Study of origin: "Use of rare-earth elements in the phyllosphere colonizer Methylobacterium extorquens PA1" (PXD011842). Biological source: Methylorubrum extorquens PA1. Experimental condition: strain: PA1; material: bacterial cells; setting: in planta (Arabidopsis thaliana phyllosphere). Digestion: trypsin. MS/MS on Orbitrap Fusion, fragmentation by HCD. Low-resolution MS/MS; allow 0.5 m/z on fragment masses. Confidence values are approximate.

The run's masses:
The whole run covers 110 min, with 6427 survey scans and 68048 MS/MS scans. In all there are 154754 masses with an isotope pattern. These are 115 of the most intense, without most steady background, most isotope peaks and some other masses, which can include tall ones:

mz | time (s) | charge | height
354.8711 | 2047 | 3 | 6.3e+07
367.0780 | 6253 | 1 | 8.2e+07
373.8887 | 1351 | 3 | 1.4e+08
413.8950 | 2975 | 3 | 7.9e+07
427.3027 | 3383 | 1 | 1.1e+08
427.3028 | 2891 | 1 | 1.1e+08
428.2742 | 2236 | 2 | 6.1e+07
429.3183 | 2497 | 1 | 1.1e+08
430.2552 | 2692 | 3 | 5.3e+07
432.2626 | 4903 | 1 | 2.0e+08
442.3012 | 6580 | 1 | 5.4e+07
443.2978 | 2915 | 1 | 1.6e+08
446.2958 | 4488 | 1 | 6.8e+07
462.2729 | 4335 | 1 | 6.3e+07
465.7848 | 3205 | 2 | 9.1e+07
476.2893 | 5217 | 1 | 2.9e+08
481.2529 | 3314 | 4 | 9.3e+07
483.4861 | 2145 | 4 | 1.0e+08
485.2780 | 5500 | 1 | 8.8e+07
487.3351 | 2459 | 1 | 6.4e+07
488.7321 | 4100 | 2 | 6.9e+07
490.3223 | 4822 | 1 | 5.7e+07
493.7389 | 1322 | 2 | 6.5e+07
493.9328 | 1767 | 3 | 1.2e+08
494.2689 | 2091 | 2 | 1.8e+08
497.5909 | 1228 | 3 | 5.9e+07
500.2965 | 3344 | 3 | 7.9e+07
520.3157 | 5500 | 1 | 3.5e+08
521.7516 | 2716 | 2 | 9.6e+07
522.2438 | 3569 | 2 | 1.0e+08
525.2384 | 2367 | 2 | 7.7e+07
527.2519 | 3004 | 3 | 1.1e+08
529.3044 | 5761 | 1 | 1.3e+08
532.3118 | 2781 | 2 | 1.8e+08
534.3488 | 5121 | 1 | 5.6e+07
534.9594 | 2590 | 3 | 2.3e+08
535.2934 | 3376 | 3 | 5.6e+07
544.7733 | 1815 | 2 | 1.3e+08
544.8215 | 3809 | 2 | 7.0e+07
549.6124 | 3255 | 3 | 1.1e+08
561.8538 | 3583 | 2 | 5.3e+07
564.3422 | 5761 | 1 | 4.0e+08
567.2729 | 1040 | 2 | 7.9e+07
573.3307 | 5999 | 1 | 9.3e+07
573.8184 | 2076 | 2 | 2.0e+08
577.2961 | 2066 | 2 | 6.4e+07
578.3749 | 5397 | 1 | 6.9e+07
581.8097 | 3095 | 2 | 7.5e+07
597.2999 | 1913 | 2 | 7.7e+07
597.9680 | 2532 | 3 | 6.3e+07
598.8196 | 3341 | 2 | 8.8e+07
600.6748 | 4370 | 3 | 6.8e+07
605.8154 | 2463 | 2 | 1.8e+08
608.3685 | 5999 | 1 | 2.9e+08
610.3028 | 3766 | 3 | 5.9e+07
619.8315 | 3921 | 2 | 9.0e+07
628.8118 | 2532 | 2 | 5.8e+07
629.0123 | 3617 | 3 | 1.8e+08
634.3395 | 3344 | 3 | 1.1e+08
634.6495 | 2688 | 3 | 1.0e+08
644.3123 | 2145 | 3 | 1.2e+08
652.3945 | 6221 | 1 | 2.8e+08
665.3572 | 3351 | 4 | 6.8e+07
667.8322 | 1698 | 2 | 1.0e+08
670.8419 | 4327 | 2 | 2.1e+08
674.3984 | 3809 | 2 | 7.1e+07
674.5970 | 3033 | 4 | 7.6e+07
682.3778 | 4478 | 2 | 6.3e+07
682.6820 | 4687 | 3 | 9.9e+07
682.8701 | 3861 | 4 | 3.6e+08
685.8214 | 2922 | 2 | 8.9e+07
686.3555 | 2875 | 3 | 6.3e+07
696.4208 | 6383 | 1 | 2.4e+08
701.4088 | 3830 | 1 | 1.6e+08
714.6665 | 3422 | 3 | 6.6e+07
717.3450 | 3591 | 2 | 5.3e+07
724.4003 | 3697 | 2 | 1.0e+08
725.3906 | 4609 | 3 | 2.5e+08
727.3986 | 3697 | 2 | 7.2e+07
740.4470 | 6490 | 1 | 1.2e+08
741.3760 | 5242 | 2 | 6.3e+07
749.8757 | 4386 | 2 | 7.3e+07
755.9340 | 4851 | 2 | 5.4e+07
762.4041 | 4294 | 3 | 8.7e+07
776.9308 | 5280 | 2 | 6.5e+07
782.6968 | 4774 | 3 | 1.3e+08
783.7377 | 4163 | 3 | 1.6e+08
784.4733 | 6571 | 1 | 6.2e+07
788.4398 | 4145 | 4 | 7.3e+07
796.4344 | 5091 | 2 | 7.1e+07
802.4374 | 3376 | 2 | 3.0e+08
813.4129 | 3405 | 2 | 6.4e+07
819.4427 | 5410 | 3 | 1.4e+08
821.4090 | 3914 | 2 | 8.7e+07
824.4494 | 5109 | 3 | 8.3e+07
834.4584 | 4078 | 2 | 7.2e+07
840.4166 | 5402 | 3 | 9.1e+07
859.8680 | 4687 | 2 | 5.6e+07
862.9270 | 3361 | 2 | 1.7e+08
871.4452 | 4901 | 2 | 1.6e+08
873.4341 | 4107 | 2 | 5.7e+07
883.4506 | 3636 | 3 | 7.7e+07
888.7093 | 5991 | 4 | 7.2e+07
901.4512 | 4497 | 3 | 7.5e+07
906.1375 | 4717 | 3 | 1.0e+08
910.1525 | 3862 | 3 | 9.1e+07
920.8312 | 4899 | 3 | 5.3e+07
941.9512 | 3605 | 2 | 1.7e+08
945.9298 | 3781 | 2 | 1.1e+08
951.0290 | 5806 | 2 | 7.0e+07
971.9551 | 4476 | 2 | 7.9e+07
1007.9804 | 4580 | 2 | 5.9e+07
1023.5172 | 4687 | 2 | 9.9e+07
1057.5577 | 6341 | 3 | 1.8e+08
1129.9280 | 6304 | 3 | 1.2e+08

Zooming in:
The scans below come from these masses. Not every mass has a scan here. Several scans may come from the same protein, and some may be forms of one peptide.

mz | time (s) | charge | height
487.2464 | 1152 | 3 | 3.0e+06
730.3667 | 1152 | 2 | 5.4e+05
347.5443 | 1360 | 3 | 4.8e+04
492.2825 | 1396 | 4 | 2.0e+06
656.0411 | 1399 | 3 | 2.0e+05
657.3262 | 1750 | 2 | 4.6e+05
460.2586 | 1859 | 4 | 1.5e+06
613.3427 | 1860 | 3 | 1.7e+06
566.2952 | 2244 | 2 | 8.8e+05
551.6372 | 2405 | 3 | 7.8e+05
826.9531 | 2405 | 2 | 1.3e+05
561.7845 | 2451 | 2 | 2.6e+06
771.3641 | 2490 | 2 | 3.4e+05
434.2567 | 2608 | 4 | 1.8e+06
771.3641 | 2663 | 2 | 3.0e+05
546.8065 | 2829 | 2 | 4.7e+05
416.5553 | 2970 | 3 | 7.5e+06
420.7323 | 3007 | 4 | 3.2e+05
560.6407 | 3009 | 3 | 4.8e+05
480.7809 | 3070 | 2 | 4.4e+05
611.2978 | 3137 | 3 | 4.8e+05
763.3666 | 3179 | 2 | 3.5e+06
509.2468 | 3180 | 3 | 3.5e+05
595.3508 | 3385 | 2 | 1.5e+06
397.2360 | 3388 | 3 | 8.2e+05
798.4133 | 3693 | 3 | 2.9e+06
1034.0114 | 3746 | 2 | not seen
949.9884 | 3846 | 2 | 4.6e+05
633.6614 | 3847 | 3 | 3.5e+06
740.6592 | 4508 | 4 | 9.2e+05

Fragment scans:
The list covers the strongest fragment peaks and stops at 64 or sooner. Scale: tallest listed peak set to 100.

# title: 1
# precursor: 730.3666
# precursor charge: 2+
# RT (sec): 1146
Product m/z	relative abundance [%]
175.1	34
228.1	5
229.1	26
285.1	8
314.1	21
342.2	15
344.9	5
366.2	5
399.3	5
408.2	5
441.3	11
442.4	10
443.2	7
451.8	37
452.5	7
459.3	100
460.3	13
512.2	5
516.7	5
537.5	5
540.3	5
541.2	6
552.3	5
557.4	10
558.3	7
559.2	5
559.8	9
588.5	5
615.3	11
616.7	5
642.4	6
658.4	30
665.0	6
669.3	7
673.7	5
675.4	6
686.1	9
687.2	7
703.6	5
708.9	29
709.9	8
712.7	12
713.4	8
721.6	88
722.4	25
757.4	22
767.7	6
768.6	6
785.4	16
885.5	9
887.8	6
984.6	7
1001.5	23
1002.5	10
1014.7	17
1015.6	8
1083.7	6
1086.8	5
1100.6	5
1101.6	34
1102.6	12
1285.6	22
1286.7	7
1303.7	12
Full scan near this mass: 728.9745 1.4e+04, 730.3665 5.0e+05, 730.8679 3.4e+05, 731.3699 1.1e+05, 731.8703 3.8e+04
Peptide matches:
  GGNISEQVTDQRR 0.99
Marked peaks: y1 at 175.1; b3 at 229.1; a4 at 314.1; b4 at 342.2; y3-H2O at 441.3; y7²⁺ at 451.8; y3 at 459.3; y3 13C at 460.3; b6-H2O at 540.3; b6-NH3 at 541.2; y9²⁺ at 559.8; y5-NH3 at 658.4; b7-NH3 at 669.3; y5 at 675.4; parent-H2O²⁺ at 721.6; y6-NH3 or a8 at 757.4; b8 at 785.4; y7-NH3 at 885.5; b10 at 1001.5; b10 13C at 1002.5; y9-H2O at 1100.6; y9-NH3 or a11 at 1101.6; b12 at 1285.6; b12 13C at 1286.7

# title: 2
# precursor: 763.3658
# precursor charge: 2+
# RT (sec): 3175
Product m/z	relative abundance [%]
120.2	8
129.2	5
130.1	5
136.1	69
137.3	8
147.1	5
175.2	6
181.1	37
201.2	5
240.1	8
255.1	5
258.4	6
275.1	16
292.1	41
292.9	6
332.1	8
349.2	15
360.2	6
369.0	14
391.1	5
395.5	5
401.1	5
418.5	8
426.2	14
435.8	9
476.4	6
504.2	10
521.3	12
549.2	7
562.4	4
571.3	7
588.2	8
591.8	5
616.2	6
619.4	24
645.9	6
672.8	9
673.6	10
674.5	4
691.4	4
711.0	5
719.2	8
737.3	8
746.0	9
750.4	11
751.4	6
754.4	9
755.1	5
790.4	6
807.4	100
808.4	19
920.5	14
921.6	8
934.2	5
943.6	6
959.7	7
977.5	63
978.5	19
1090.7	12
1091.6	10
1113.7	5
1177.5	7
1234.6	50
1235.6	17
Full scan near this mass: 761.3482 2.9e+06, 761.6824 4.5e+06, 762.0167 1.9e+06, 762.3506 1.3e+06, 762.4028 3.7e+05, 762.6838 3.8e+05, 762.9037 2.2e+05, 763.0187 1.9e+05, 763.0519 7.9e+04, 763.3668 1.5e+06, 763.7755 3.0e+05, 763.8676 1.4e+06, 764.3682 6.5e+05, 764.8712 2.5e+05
Peptide matches:
  YQGSLGIGMGQMQR 0.99
Marked peaks: y1 at 175.2; b2-NH3 at 275.1; b2 at 292.1; b3-NH3 at 332.1; b3 at 349.2; a5 at 521.3; b5 at 549.2; y4 at 562.4; b6-H2O at 588.2; y5 at 619.4; y13-H2O²⁺ at 672.8; a7 at 691.4; y6 at 750.4; y6 13C at 751.4; parent-H2O²⁺ at 754.4; y7-NH3 at 790.4; y7 at 807.4; y7 13C at 808.4; y8 at 920.5; y8 13C at 921.6; y9 at 977.5; y9 13C at 978.5; y10 at 1090.7; y10 13C at 1091.6; y11 at 1177.5; y12 at 1234.6; y12 13C at 1235.6

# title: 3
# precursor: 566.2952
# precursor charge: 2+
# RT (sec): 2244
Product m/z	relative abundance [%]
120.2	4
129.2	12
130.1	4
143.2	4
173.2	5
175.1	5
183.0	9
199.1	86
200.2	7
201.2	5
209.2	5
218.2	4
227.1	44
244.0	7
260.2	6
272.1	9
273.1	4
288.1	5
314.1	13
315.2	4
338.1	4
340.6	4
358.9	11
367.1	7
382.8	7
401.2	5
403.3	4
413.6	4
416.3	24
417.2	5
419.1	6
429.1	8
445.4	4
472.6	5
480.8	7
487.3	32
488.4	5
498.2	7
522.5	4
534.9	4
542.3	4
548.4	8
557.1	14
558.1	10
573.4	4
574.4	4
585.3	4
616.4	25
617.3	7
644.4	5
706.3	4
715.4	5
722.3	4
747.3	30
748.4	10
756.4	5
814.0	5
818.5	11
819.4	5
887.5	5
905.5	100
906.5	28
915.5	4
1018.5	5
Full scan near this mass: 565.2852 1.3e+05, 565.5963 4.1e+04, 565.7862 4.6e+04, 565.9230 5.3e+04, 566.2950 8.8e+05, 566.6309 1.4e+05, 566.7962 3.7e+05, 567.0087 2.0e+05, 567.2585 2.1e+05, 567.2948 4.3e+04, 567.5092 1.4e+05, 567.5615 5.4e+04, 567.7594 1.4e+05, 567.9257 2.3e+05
Peptide matches:
  ILSAMEAGPSR 0.99
Marked peaks: y1 at 175.1; a2 at 199.1; b2-H2O at 209.2; b2 at 227.1; b3 at 314.1; y4 at 416.3; y4 13C at 417.2; y5 at 487.3; b5-H2O at 498.2; parent-H2O²⁺ at 557.1; y6 at 616.4; y6 13C at 617.3; y7 at 747.3; y7 13C at 748.4; y8 at 818.5; y8 13C at 819.4; y9-H2O at 887.5; y9 at 905.5; y9 13C at 906.5; y10 at 1018.5

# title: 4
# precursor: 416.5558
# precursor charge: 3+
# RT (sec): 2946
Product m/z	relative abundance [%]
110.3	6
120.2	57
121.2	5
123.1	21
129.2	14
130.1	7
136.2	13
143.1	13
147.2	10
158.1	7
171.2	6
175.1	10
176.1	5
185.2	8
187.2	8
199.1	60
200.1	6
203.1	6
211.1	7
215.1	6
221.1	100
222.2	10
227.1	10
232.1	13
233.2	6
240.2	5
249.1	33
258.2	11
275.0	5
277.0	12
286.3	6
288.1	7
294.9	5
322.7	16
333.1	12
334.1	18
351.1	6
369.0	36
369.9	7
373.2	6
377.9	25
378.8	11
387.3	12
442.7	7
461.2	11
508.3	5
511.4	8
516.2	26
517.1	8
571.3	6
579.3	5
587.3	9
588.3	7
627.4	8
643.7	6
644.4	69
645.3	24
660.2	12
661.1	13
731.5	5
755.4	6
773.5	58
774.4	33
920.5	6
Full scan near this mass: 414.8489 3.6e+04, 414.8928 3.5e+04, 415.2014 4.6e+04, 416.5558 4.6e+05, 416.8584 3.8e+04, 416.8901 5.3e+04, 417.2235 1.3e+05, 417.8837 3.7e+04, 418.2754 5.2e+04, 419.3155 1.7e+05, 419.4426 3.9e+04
Peptide matches:
  IITFEGAFHGR 0.99
Marked peaks: imm. F at 120.2; y1-NH3 at 158.1; y1 at 175.1; y3²⁺ at 185.2; a2 at 199.1; b2 at 227.1; y2 at 232.1; y6²⁺ at 322.7; y3-H2O at 351.1; y3 at 369.0; y3 13C at 369.9; y7²⁺ at 387.3; y9²⁺ at 511.4; y4 at 516.2; y4 13C at 517.1; y5 at 587.3; y6 at 644.4; y6 13C at 645.3; y7 at 773.5; y7 13C at 774.4; y8 at 920.5

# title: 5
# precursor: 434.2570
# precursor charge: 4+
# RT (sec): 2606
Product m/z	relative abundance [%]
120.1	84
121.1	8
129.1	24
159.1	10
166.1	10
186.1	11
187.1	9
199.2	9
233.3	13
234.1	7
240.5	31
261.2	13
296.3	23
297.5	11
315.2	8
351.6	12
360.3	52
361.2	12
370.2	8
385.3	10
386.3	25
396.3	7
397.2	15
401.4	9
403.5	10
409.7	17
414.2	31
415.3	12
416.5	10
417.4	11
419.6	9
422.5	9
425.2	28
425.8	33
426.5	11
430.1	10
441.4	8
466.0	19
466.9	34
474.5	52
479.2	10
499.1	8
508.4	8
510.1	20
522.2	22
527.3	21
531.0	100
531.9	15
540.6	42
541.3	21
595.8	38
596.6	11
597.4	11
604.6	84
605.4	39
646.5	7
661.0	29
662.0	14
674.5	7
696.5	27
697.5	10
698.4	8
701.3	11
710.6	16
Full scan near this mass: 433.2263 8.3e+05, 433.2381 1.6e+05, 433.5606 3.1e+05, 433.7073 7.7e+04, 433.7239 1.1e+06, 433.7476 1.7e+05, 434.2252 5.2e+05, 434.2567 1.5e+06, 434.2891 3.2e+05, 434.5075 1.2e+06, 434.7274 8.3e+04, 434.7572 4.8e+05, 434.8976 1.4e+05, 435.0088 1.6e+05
Peptide matches:
  KGEVLFIIDRRPYK 0.99
Marked peaks: imm. F at 120.1; y1-H2O at 129.1; b2 at 186.1; b3 at 315.2; y5²⁺ at 360.3; b4-H2O at 396.3; b4 at 414.2; b4 13C at 415.3; y7²⁺ at 474.5; b9²⁺ at 508.4; b5 at 527.3; y8²⁺ at 531.0; y9²⁺ at 604.6; a6 at 646.5; y10²⁺ at 661.0; b6 at 674.5; y11²⁺ at 710.6

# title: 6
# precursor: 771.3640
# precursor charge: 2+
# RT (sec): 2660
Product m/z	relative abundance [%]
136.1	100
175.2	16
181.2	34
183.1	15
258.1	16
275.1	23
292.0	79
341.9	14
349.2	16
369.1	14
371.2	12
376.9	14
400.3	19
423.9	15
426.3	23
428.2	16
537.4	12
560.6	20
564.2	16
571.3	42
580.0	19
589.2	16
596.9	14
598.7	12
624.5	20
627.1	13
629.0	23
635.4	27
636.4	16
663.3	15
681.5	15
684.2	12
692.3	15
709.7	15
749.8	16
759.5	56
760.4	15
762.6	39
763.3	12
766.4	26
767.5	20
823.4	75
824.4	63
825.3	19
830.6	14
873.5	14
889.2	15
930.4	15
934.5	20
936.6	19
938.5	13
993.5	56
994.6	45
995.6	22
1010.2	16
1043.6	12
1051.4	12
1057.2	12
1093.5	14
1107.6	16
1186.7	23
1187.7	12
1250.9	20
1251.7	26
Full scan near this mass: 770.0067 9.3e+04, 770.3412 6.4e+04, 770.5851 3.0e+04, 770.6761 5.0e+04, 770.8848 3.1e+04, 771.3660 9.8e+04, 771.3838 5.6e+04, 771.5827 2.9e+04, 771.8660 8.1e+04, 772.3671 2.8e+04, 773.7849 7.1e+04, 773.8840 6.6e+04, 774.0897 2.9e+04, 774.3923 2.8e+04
Against scan 2, this peptide measures about 16.00 Da heavier. Shared peaks include that scan's b2, b3 and y1. Shifted by that mass: scan 2's y5 to 635.4, y6 to 766.4, y7 to 823.4, y8 to 936.6, y9 to 993.5.
Peptide matches:
  YQGSLGIGMGQM(ox)QR 0.95
Marked peaks: y1 at 175.2; b2-NH3 at 275.1; b2 at 292.0; b3 at 349.2; b6-NH3 at 589.2; y5 at 635.4; b8-NH3 at 759.5; b8-NH3 13C at 760.4; parent-H2O²⁺ at 762.6; y6 at 766.4; y7 at 823.4; y8 at 936.6; y9 at 993.5; y9 13C at 994.6

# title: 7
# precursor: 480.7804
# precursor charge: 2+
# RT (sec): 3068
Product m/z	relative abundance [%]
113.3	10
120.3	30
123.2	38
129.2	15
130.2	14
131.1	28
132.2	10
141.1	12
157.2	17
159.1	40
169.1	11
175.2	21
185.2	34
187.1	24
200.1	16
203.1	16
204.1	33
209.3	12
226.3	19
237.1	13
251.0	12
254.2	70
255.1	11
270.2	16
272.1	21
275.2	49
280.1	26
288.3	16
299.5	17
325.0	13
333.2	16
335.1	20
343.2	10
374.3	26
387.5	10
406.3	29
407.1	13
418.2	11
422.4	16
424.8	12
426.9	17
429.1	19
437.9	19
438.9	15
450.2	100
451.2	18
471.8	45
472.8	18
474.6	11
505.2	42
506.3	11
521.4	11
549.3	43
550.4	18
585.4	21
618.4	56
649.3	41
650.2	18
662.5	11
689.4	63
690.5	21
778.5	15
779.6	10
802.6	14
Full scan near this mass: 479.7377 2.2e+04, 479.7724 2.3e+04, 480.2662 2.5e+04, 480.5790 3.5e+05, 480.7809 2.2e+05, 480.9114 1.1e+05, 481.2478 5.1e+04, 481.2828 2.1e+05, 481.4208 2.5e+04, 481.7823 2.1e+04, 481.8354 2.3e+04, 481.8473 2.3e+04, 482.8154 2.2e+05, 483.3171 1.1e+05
Peptide matches:
  GTLALMVAGK 0.99
Marked peaks: a2 at 131.1; b2-H2O at 141.1; b2 at 159.1; y2 at 204.1; b3-H2O at 254.2; b3 at 272.1; y3 at 275.2; b4 at 343.2; y4 at 374.3; parent-H2O²⁺ at 471.8; y5 at 505.2; y5 13C at 506.3; y6 at 618.4; y7 at 689.4; y7 13C at 690.5

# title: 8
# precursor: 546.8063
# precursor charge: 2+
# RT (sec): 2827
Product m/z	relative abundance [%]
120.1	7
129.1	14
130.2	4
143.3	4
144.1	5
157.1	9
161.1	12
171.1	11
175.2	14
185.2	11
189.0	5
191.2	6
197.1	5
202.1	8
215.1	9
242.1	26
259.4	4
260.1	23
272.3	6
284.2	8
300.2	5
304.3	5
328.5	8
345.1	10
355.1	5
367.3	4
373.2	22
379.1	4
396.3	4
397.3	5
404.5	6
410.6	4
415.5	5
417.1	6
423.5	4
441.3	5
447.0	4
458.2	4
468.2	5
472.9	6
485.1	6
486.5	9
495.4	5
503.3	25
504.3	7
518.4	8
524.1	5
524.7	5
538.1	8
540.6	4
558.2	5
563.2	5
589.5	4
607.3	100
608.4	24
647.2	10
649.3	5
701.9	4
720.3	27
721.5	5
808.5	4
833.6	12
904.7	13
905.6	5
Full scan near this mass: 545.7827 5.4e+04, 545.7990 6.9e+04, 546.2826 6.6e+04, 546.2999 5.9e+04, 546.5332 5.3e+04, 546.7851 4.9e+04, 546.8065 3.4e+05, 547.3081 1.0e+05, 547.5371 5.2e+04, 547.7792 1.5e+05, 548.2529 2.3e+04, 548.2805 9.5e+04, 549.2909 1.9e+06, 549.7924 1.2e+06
Peptide matches:
  TSALLPTYAR 0.99
Marked peaks: y1-H2O at 157.1; a2 at 161.1; b2-H2O at 171.1; y1 at 175.2; b2 at 189.0; b3-H2O at 242.1; b3 at 260.1; b4-H2O at 355.1; b4 at 373.2; b5 at 486.5; parent-H2O²⁺ at 538.1; y5-H2O at 589.5; y5 at 607.3; y5 13C at 608.4; y6 at 720.3; y6 13C at 721.5; y7 at 833.6; y8 at 904.7; y8 13C at 905.6

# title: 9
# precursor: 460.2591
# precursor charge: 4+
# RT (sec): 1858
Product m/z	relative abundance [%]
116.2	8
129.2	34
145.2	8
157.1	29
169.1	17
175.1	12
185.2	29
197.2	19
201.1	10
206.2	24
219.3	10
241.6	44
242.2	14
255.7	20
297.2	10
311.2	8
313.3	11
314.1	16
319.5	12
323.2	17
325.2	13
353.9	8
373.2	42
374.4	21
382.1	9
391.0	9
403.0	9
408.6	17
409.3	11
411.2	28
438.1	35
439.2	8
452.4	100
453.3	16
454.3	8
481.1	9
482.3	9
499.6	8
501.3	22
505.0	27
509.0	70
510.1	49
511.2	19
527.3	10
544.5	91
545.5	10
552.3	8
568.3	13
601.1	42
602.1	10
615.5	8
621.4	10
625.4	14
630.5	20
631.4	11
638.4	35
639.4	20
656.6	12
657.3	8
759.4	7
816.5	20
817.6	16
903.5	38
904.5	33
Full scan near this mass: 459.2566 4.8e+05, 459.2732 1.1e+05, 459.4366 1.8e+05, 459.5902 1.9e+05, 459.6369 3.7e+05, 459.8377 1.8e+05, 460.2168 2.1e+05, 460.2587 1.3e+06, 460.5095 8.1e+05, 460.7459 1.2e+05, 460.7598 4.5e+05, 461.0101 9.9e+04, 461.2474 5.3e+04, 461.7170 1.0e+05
Peptide matches:
  GKGAPVQIALSGEEKPTR 0.99
Marked peaks: y1-H2O at 157.1; b2-NH3 at 169.1; y1 at 175.1; b5²⁺ at 206.2; b6²⁺ at 255.7; b4-NH3 at 297.2; b4 at 314.1; y3 at 373.2; b5 at 411.2; y8²⁺ at 452.4; y4 at 501.3; y9²⁺ at 509.0; y10²⁺ at 544.5; y11²⁺ at 601.1; b7-NH3 at 621.4; y5 at 630.5; y5 13C at 631.4; b7 at 638.4; y6 at 759.4; y7 at 816.5; y8 at 903.5

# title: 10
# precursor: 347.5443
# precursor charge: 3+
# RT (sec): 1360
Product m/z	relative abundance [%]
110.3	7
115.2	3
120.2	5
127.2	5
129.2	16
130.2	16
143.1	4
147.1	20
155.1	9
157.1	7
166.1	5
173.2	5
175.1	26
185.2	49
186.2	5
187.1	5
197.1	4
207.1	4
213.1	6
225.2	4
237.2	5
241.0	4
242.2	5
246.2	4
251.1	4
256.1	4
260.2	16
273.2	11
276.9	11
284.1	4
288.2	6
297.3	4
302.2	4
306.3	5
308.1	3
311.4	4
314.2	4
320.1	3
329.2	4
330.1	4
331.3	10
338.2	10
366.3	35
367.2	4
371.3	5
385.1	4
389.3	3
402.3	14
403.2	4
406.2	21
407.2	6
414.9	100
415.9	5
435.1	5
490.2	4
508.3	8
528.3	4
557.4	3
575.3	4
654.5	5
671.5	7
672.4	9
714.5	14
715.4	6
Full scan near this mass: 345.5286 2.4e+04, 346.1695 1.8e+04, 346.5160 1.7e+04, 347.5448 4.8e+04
Peptide matches:
  VIPGETLRR 0.95
Marked peaks: y1 at 175.1; a2 at 185.2; b2 at 213.1; y4²⁺ at 273.2; y7³⁺ at 276.9; y2 at 331.3; y6²⁺ at 366.3; y7-NH3²⁺ or y7-H2O²⁺ at 406.2; y7²⁺ at 414.9; y6-NH3 at 714.5; y6-NH3 13C at 715.4

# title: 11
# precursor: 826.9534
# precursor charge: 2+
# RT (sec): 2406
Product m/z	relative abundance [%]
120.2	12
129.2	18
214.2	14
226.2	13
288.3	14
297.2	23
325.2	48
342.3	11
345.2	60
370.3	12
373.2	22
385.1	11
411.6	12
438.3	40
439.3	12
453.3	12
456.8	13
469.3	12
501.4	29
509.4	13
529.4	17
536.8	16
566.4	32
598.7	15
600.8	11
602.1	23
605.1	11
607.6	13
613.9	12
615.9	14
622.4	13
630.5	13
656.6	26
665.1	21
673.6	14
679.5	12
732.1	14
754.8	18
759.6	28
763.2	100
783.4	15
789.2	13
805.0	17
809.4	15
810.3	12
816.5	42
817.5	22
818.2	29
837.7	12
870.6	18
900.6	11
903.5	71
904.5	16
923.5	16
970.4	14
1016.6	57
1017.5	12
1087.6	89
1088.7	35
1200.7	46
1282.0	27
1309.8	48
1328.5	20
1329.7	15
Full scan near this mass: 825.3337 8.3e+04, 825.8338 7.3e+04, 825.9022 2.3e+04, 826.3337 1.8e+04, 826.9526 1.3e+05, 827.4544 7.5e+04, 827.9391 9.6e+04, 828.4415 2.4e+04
Relative to scan 9, the neutral mass is about 185.12 Da lighter. Shared peaks include that scan's y3, y4, y5, y6, y7, y8 and y11²⁺. Moved by the same mass: scan 9's b4 to 129.2 (b2 here), b5 to 226.2 (b3 here), b7 to 453.3 (b5 here).
Peptide matches:
  GAPVQIALSGEEKPTR 0.99
Marked peaks: b2 at 129.2; b3 at 226.2; a4 at 297.2; b4 at 325.2; y3 at 373.2; b5 at 453.3; y4 at 501.4; b6 at 566.4; y11²⁺ at 600.8; y5 at 630.5; y12²⁺ at 665.1; y6 at 759.6; y14²⁺ at 763.2; y7 at 816.5; y7 13C at 817.5; parent-H2O²⁺ at 818.2; y8 at 903.5; y8 13C at 904.5; y9 at 1016.6; y9 13C at 1017.5; y10 at 1087.6; y10 13C at 1088.7; y11 at 1200.7

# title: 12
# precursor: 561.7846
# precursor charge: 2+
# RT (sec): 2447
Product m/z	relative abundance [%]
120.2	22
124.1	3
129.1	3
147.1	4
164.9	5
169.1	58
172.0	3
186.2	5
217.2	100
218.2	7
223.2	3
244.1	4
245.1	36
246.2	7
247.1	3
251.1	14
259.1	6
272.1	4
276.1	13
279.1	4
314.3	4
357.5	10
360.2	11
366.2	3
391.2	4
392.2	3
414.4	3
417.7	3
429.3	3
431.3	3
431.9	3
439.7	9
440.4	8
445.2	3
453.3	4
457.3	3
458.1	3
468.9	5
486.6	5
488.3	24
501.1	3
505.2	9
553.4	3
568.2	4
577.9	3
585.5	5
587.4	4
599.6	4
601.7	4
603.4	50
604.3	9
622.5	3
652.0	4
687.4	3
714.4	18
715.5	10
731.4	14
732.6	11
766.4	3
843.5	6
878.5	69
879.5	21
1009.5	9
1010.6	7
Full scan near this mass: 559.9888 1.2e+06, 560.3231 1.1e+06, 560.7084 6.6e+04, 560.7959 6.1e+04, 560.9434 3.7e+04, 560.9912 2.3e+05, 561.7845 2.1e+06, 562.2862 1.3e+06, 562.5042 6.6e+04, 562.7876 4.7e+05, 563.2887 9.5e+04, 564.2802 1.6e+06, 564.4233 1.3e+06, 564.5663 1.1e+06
Peptide matches:
  IMFQDGANVK 0.99
Marked peaks: imm. F at 120.2; y1-H2O at 129.1; y1 at 147.1; a2 at 217.2; b2 at 245.1; y2 at 246.2; y7-H2O²⁺ at 357.5; y3 at 360.2; y7²⁺ at 366.2; b3 at 392.2; y4 at 431.3; y8²⁺ at 439.7; y5 at 488.3; y9²⁺ at 505.2; y6 at 603.4; y6 13C at 604.3; y7-NH3 at 714.4; y7-NH3 13C at 715.5; y7 at 731.4; y8 at 878.5; y8 13C at 879.5; y9 at 1009.5; y9 13C at 1010.6

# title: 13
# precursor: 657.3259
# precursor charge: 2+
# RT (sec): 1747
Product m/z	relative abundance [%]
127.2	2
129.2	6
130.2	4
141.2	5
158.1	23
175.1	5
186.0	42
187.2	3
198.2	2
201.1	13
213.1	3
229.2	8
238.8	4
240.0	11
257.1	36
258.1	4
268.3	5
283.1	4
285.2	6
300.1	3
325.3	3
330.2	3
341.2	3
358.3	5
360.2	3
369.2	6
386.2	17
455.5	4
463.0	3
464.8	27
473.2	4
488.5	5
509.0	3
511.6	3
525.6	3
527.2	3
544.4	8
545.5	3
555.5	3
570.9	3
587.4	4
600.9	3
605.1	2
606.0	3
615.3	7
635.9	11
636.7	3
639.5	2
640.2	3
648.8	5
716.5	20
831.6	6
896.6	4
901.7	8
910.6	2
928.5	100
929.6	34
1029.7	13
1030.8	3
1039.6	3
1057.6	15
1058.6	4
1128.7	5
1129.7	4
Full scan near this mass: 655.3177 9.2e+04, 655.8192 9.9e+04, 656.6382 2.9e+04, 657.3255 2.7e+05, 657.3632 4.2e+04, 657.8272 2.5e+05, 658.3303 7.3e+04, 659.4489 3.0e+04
Peptide matches:
  NAAEPDTAANAIR 0.99
Marked peaks: a2 or y1-NH3 at 158.1; y1 at 175.1; b2 at 186.0; a3 at 229.2; b3-NH3 at 240.0; b3 at 257.1; y3-H2O at 341.2; a4 at 358.3; b4-NH3 at 369.2; b4 at 386.2; y9²⁺ at 464.8; y4 at 473.2; y5 at 544.4; y5 13C at 545.5; y7 at 716.5; y8 at 831.6; y9-H2O at 910.6; y9 at 928.5; y9 13C at 929.6; y10-H2O at 1039.6; y10 at 1057.6; y10 13C at 1058.6; y11 at 1128.7; y11 13C at 1129.7

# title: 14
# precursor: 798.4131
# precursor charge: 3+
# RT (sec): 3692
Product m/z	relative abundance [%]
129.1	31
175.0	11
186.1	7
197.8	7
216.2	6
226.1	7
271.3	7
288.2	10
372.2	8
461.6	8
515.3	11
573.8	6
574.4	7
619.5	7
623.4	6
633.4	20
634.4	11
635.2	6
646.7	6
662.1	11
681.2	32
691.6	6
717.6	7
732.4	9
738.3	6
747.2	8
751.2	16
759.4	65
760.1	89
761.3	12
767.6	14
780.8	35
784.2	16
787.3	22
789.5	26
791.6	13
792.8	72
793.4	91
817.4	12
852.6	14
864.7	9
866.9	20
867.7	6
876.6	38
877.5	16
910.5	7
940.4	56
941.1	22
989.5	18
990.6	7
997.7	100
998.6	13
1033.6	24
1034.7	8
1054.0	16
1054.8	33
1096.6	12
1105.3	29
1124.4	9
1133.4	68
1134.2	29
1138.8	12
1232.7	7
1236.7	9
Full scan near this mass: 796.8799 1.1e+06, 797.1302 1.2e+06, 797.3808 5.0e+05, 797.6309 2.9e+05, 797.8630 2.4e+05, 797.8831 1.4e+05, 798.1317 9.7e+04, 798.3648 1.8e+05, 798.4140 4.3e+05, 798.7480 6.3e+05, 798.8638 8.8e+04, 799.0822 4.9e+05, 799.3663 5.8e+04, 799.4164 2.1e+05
Peptide matches:
  KGTLDFVDNRVDNQTGTMLLR 0.99
Marked peaks: y1 at 175.0; b2 at 186.1; y2-NH3 at 271.3; y2 at 288.2; b5 at 515.3; b10²⁺ at 573.8; b11²⁺ at 623.4; y5 at 633.4; y5 13C at 634.4; b12²⁺ at 681.2; b13²⁺ at 738.3; y13²⁺ at 759.4; y7 at 791.6; parent-H2O³⁺ at 792.8; b15²⁺ at 852.6; y15²⁺ at 866.9; b8 at 876.6; b8 13C at 877.5; y16²⁺ at 940.4; y17²⁺ at 997.7; y9 at 1033.6; y9 13C at 1034.7; y20²⁺ at 1133.4

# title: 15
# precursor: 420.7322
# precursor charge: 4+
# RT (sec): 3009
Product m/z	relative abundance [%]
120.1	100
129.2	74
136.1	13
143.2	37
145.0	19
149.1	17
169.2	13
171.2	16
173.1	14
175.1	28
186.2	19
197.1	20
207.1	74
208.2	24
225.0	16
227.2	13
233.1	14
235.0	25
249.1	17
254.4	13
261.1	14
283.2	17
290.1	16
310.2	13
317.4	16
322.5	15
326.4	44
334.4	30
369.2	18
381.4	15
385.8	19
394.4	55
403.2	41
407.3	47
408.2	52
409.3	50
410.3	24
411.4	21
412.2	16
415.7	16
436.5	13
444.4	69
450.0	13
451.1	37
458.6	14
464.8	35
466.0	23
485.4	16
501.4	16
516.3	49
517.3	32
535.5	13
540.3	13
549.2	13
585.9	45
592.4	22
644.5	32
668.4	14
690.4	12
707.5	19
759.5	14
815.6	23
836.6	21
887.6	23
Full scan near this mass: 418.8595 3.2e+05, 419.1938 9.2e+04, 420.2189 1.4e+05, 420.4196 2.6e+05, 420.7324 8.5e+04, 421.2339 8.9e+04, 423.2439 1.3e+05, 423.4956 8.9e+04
Peptide matches:
  DGLSHGLIGADKLVER 0.99
Marked peaks: a2 at 145.0; b2 at 173.1; y1 at 175.1; y3 at 403.2; y8²⁺ at 444.4; y4 at 516.3; b6-H2O at 549.2; y11²⁺ at 585.9; y5 at 644.5; y6 at 759.5; y8 at 887.6

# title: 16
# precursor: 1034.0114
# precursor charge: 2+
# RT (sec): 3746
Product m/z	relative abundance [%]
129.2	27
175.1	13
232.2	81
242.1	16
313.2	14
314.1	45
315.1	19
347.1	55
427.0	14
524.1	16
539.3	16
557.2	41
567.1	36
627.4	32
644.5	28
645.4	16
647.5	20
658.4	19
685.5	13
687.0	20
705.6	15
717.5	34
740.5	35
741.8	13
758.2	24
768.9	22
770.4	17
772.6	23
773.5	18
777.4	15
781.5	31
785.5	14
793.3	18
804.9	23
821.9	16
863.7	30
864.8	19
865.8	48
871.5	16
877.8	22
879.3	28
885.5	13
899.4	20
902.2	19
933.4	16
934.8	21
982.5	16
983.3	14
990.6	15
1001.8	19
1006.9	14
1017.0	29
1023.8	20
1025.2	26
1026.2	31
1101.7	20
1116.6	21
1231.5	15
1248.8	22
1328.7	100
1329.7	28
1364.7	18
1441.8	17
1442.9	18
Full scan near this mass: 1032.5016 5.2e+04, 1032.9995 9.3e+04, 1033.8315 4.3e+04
Peptide matches:
  NAQLNYDFTEVKSPIN(deam)GR 0.99
Marked peaks: y1 at 175.1; y2 at 232.2; b3 at 314.1; y3 at 347.1; y5-H2O at 539.3; y5 at 557.2; y6 at 644.5; y7 at 772.6; y8 at 871.5; y9-H2O at 982.5; parent-H2O²⁺ at 1025.2; y10 at 1101.7; y11 at 1248.8

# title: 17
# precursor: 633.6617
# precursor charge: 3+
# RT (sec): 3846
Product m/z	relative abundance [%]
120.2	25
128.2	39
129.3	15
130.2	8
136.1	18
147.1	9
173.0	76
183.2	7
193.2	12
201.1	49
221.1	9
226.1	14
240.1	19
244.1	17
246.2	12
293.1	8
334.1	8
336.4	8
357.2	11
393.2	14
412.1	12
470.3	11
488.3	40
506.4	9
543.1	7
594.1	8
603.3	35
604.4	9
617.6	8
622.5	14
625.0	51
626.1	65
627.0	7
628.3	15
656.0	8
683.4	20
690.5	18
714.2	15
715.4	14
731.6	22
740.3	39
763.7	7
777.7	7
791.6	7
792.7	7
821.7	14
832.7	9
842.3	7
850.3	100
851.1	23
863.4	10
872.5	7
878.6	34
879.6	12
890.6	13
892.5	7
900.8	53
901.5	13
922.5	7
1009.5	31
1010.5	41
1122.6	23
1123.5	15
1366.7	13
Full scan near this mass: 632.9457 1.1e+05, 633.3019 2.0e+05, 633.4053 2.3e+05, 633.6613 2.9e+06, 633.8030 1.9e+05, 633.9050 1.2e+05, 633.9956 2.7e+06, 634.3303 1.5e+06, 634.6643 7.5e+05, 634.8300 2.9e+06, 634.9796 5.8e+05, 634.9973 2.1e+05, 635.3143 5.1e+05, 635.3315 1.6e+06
Compared with scan 12, this peptide measures about 776.41 Da heavier. The peaks in common include scan 12's y1, y2, y5, y6, y8 and y9.
Peptide matches:
  VTGYLDKIMFQDGANVK 0.99
Marked peaks: imm. F at 120.2; imm. Y at 136.1; y1 at 147.1; a2 at 173.0; b2-H2O at 183.2; b2 at 201.1; b3-H2O at 240.1; y2 at 246.2; a4 at 393.2; y5-H2O at 470.3; y5 at 488.3; a5 at 506.4; y6 at 603.3; y6 13C at 604.4; y11²⁺ at 626.1; y12²⁺ at 683.4; y7 or y13-NH3²⁺ at 731.6; y13²⁺ at 740.3; b7 at 777.7; y14²⁺ at 821.7; y15²⁺ at 850.3; b8-H2O at 872.5; y8 at 878.6; y8 13C at 879.6; b8 at 890.6; y16²⁺ at 900.8; y9 at 1009.5; y10 at 1122.6; y10 13C at 1123.5

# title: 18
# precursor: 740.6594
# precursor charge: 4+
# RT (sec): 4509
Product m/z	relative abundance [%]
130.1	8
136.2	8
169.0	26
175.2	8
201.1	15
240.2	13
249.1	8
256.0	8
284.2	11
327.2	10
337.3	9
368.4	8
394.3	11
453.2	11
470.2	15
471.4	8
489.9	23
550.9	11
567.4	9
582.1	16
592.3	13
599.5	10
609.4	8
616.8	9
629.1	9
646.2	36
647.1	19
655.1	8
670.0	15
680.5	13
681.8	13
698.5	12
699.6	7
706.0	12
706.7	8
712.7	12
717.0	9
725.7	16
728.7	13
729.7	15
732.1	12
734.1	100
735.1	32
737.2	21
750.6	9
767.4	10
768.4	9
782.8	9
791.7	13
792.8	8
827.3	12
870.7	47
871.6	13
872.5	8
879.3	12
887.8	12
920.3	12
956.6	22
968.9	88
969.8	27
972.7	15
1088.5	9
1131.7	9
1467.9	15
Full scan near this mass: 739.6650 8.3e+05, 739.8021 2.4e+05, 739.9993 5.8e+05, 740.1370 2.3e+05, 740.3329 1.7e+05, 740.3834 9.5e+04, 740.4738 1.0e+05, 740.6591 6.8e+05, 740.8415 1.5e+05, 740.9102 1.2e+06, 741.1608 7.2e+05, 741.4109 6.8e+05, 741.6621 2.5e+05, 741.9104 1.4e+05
Peptide matches:
  SLQAAGAVSPAAPVSADPLAQTPLHALHLR 0.99
Marked peaks: y1 at 175.2; b2 at 201.1; b5-H2O at 453.2; y5-NH3 at 592.3; b7 at 599.5; y5 at 609.4; y11²⁺ at 629.1; y18³⁺ at 646.2; y19³⁺ at 670.0; b8 at 698.5; y13²⁺ at 734.1; b9-H2O at 767.4; y14²⁺ at 791.7; y15²⁺ at 827.3; y16²⁺ at 870.7; b20²⁺ at 887.8; y17²⁺ at 920.3; y8 at 956.6; y18²⁺ at 968.9; y21²⁺ at 1088.5; y22²⁺ at 1131.7

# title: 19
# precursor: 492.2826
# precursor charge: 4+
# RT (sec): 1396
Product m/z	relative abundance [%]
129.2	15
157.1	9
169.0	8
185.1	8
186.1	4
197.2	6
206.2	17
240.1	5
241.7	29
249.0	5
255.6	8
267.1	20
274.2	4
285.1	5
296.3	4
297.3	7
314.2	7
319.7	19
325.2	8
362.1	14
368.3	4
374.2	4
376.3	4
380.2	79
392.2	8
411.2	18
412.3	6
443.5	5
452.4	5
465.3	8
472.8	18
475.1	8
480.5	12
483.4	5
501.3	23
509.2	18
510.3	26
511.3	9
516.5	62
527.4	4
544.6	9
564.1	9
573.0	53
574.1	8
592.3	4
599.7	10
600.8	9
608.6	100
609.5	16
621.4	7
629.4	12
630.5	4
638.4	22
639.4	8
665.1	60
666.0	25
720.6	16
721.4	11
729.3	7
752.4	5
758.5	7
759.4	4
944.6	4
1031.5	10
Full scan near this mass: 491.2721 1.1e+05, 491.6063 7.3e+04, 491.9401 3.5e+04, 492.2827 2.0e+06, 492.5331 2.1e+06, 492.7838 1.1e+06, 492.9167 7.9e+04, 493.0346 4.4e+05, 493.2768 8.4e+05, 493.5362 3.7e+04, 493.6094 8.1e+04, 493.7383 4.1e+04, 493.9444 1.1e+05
Against scan 9, the neutral mass is about 128.09 Da heavier. Shared peaks include scan 9's b4, b5, b5²⁺, b6²⁺ and b7. Shifted by that mass: scan 9's y3 to 501.3 (y4 here), y4 to 629.4 (y5 here), y5 to 758.5 (y6 here), y7 to 944.6 (y8 here), y8 to 1031.5 (y9 here).
Peptide matches:
  GKGAPVQIALSGEEKPTRK 0.99
Marked peaks: y1-H2O at 129.2; b2-NH3 at 169.0; b5²⁺ at 206.2; b6²⁺ at 255.6; y2-H2O at 285.1; b4 at 314.2; b7²⁺ at 319.7; y6²⁺ at 380.2; b5 at 411.2; b5 13C at 412.3; y8²⁺ at 472.8; y4 at 501.3; b6 at 510.3; b6 13C at 511.3; y9²⁺ at 516.5; y10²⁺ at 573.0; y11²⁺ at 608.6; b7-NH3 at 621.4; y5 at 629.4; y5 13C at 630.5; b7 at 638.4; b7 13C at 639.4; y12²⁺ at 665.1; y6 at 758.5; y8 at 944.6; y9 at 1031.5

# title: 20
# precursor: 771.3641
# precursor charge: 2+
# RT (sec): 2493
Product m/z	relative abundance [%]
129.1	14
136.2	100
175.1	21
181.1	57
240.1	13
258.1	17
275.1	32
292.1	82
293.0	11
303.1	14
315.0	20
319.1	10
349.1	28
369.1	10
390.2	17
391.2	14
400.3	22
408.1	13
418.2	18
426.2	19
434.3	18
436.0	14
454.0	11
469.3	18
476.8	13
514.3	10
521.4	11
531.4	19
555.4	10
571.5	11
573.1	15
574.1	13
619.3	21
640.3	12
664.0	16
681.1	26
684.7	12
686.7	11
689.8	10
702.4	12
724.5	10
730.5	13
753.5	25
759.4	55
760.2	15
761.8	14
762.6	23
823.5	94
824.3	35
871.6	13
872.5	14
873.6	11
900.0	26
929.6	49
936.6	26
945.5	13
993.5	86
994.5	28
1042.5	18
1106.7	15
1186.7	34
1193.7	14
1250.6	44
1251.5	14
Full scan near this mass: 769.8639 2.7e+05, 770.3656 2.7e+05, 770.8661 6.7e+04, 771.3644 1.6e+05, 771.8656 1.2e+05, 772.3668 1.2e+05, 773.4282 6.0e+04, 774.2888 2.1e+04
The same precursor as scan 6, but 3 min earlier. A modification may sit on another residue here, which would move the fragments between the two sites. The peaks in common include scan 6's b2, b3, y1, y7, y8 and y9.
Peptide matches:
  YQGSLGIGM(ox)GQMQR 0.98
Marked peaks: y1 at 175.1; b2-NH3 at 275.1; b2 at 292.1; y2 at 303.1; b3 at 349.1; a4 at 408.1; b4-H2O at 418.2; y3 at 434.3; b4 at 436.0; a5 at 521.4; b5-H2O at 531.4; y5 at 619.3; b7-NH3 at 702.4; b8-NH3 at 759.4; parent-H2O²⁺ at 762.6; y7 at 823.5; y7 13C at 824.3; y8 at 936.6; y9 at 993.5; y9 13C at 994.5; y10 at 1106.7; y11 at 1193.7; y12 at 1250.6; y12 13C at 1251.5

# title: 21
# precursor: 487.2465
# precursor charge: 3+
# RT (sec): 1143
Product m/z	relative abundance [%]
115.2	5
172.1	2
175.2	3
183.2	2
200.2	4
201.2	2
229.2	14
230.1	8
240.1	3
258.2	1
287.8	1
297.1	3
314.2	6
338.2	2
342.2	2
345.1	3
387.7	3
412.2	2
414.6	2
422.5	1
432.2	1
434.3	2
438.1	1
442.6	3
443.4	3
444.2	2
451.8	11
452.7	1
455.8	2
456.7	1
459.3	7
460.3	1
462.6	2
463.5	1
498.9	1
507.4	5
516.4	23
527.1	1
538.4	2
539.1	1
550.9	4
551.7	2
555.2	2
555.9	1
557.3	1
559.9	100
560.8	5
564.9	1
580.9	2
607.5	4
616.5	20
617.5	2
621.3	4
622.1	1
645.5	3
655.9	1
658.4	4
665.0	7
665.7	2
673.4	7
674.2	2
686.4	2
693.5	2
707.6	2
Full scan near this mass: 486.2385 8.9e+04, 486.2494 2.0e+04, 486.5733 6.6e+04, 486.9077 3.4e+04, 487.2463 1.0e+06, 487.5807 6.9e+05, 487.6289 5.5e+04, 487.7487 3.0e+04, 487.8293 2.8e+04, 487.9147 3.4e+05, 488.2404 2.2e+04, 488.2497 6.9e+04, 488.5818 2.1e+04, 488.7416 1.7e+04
The same neutral mass as scan 1, at another charge and at about the same time. Recurring here: scan 1's b3, y1, y3, y7²⁺ and y9²⁺.
Peptide matches:
  GGNISEQVTDQRR 0.99
Marked peaks: b2 at 115.2; y1 at 175.2; b3 at 229.2; y6²⁺ at 387.7; y7²⁺ at 451.8; y3 at 459.3; y3 13C at 460.3; y8²⁺ at 516.4; y9²⁺ at 559.9; y10²⁺ at 616.5; y11²⁺ at 673.4

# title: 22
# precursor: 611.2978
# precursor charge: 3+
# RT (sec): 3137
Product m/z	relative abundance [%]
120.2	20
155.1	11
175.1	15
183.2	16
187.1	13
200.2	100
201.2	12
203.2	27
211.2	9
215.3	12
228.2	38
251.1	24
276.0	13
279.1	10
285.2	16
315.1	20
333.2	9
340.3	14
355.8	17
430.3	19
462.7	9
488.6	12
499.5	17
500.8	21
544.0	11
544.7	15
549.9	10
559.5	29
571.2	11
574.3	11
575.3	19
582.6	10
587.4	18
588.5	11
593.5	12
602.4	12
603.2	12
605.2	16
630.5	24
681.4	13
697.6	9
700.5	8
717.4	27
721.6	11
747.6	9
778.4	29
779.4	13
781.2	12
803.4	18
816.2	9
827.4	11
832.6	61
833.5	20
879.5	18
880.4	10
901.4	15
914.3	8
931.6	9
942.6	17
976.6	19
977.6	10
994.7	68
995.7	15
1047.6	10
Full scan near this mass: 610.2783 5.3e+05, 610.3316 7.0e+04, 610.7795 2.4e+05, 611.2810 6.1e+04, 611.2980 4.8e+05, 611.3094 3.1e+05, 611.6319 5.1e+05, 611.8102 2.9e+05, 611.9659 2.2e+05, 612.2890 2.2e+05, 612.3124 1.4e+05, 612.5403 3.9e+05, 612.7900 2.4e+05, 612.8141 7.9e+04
Peptide matches:
  QASQTAQADVDSAEAALR 0.99
Marked peaks: y1 at 175.1; b2-NH3 at 183.2; b2 at 200.2; y4 at 430.3; b10²⁺ at 500.8; y5 or y11²⁺ at 559.5; b6 at 587.4; y6 at 630.5; y7-NH3 or y14-H2O²⁺ at 700.5; y7 at 717.4; y8 at 832.6; y8 13C at 833.5; b9 at 901.4; y9 at 931.6

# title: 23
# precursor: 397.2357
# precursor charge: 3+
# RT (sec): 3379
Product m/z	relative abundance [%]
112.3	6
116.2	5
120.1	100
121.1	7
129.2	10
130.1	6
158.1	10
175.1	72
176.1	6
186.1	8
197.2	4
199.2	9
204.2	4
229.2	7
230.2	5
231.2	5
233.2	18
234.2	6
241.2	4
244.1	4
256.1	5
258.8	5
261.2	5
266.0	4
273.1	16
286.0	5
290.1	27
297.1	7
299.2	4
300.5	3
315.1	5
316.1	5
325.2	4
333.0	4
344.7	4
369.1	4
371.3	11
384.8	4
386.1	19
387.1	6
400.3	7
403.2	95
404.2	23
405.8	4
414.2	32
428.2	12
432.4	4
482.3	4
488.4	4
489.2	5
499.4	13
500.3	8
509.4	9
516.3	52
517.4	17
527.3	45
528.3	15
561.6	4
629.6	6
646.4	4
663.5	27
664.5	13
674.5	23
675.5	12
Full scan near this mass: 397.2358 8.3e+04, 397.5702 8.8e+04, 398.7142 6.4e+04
Compared with scan 5, the neutral mass is about 544.31 Da lighter. Recurring here: scan 5's b2, b3, b4, b5 and b6.
Peptide matches:
  KGEVLFIIDR 0.99
Marked peaks: imm. F at 120.1; y1 at 175.1; b2 at 186.1; y2-NH3 at 273.1; y2 at 290.1; b3-H2O at 297.1; b3 at 315.1; y3 at 403.2; y3 13C at 404.2; b4 at 414.2; y4 at 516.3; y4 13C at 517.4; b5 at 527.3; b5 13C at 528.3; y5 at 663.5; y5 13C at 664.5; b6 at 674.5; b6 13C at 675.5

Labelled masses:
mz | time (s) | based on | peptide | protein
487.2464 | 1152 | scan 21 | GGNISEQVTDQRR | RND efflux transporter, MFP subunit (A0A1P8QN76)
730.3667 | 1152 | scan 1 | GGNISEQVTDQRR | RND efflux transporter, MFP subunit (A0A1P8QN76)
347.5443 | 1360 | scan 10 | VIPGETLRR | argD
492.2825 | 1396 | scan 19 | GKGAPVQIALSGEEKPTRK | RND efflux transporter, MFP subunit (A0A1P8QN76)
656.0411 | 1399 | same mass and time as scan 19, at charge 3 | GKGAPVQIALSGEEKPTRK | RND efflux transporter, MFP subunit (A0A1P8QN76)
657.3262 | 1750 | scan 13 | NAAEPDTAANAIR | cycH
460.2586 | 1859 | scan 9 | GKGAPVQIALSGEEKPTR | RND efflux transporter, MFP subunit (A0A1P8QN76)
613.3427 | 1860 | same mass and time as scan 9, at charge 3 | GKGAPVQIALSGEEKPTR | RND efflux transporter, MFP subunit (A0A1P8QN76)
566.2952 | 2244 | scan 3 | ILSAMEAGPSR | gcvT
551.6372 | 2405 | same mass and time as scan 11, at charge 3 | GAPVQIALSGEEKPTR | RND efflux transporter, MFP subunit (A0A1P8QN76)
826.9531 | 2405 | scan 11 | GAPVQIALSGEEKPTR | RND efflux transporter, MFP subunit (A0A1P8QN76)
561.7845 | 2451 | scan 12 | IMFQDGANVK | RND efflux transporter, MFP subunit (A0A1P8QN76)
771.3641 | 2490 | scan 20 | YQGSLGIGM(ox)GQMQR | RND efflux transporter, MFP subunit (A0A1P8QN76)
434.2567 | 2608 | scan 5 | KGEVLFIIDRRPYK | RND efflux transporter, MFP subunit (A0A1P8QN76)
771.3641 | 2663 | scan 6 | YQGSLGIGMGQM(ox)QR | RND efflux transporter, MFP subunit (A0A1P8QN76)
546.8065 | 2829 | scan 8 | TSALLPTYAR | argD
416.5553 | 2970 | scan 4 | IITFEGAFHGR | argD
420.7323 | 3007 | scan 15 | DGLSHGLIGADKLVER | AAA family ATPase (A0A1S1P0Q3)
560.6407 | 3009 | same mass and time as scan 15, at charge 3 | DGLSHGLIGADKLVER | AAA family ATPase (A0A1S1P0Q3)
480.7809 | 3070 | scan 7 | GTLALMVAGK | AAA family ATPase (A0A1S1P0Q3)
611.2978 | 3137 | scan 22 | QASQTAQADVDSAEAALR | RND efflux transporter, MFP subunit (A0A1P8QN76)
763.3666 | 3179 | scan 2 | YQGSLGIGMGQMQR | RND efflux transporter, MFP subunit (A0A1P8QN76)
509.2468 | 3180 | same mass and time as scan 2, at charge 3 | YQGSLGIGMGQMQR | RND efflux transporter, MFP subunit (A0A1P8QN76)
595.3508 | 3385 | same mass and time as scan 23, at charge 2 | KGEVLFIIDR | RND efflux transporter, MFP subunit (A0A1P8QN76)
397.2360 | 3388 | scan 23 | KGEVLFIIDR | RND efflux transporter, MFP subunit (A0A1P8QN76)
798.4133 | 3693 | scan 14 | KGTLDFVDNRVDNQTGTMLLR | RND efflux transporter, MFP subunit (A0A1P8QN76)
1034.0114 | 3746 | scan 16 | NAQLNYDFTEVKSPIN(deam)GR | RND efflux transporter, MFP subunit (A0A1P8QN76)
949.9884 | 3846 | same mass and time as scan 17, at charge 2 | VTGYLDKIMFQDGANVK | RND efflux transporter, MFP subunit (A0A1P8QN76)
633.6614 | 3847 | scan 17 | VTGYLDKIMFQDGANVK | RND efflux transporter, MFP subunit (A0A1P8QN76)
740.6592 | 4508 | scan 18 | SLQAAGAVSPAAPVSADPLAQTPLHALHLR | a variant or close relative of gcvT

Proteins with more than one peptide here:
- Scans 1, 2, 5, 6, 9, 11, 12, 14, 16, 17, 19, 20, 21, 22 and 23: 12 peptides of RND efflux transporter, MFP subunit (TK0001_0802, A0A1P8QN76, Methylorubrum extorquens). These scans cover residues 69-99, 132-180 and 222-274 of its 381 residues.
- Scans 3 and 18: 2 peptides of aminomethyltransferase (gcvT, A0AAX3WHI8, Methylorubrum extorquens) or of its close relatives.
- Scans 4, 8 and 10: 3 peptides of Acetylornithine aminotransferase (argD, A0A2N9AL58, Methylorubrum extorquens). These scans cover residues 2-11, 122-132 and 191-199 of its 396 residues.
- Scans 7 and 15: 2 peptides of AAA family ATPase (BK022_25180, A0A1S1P0Q3, Methylorubrum extorquens). These scans cover residues 24-39 and 266-275 of its 330 residues.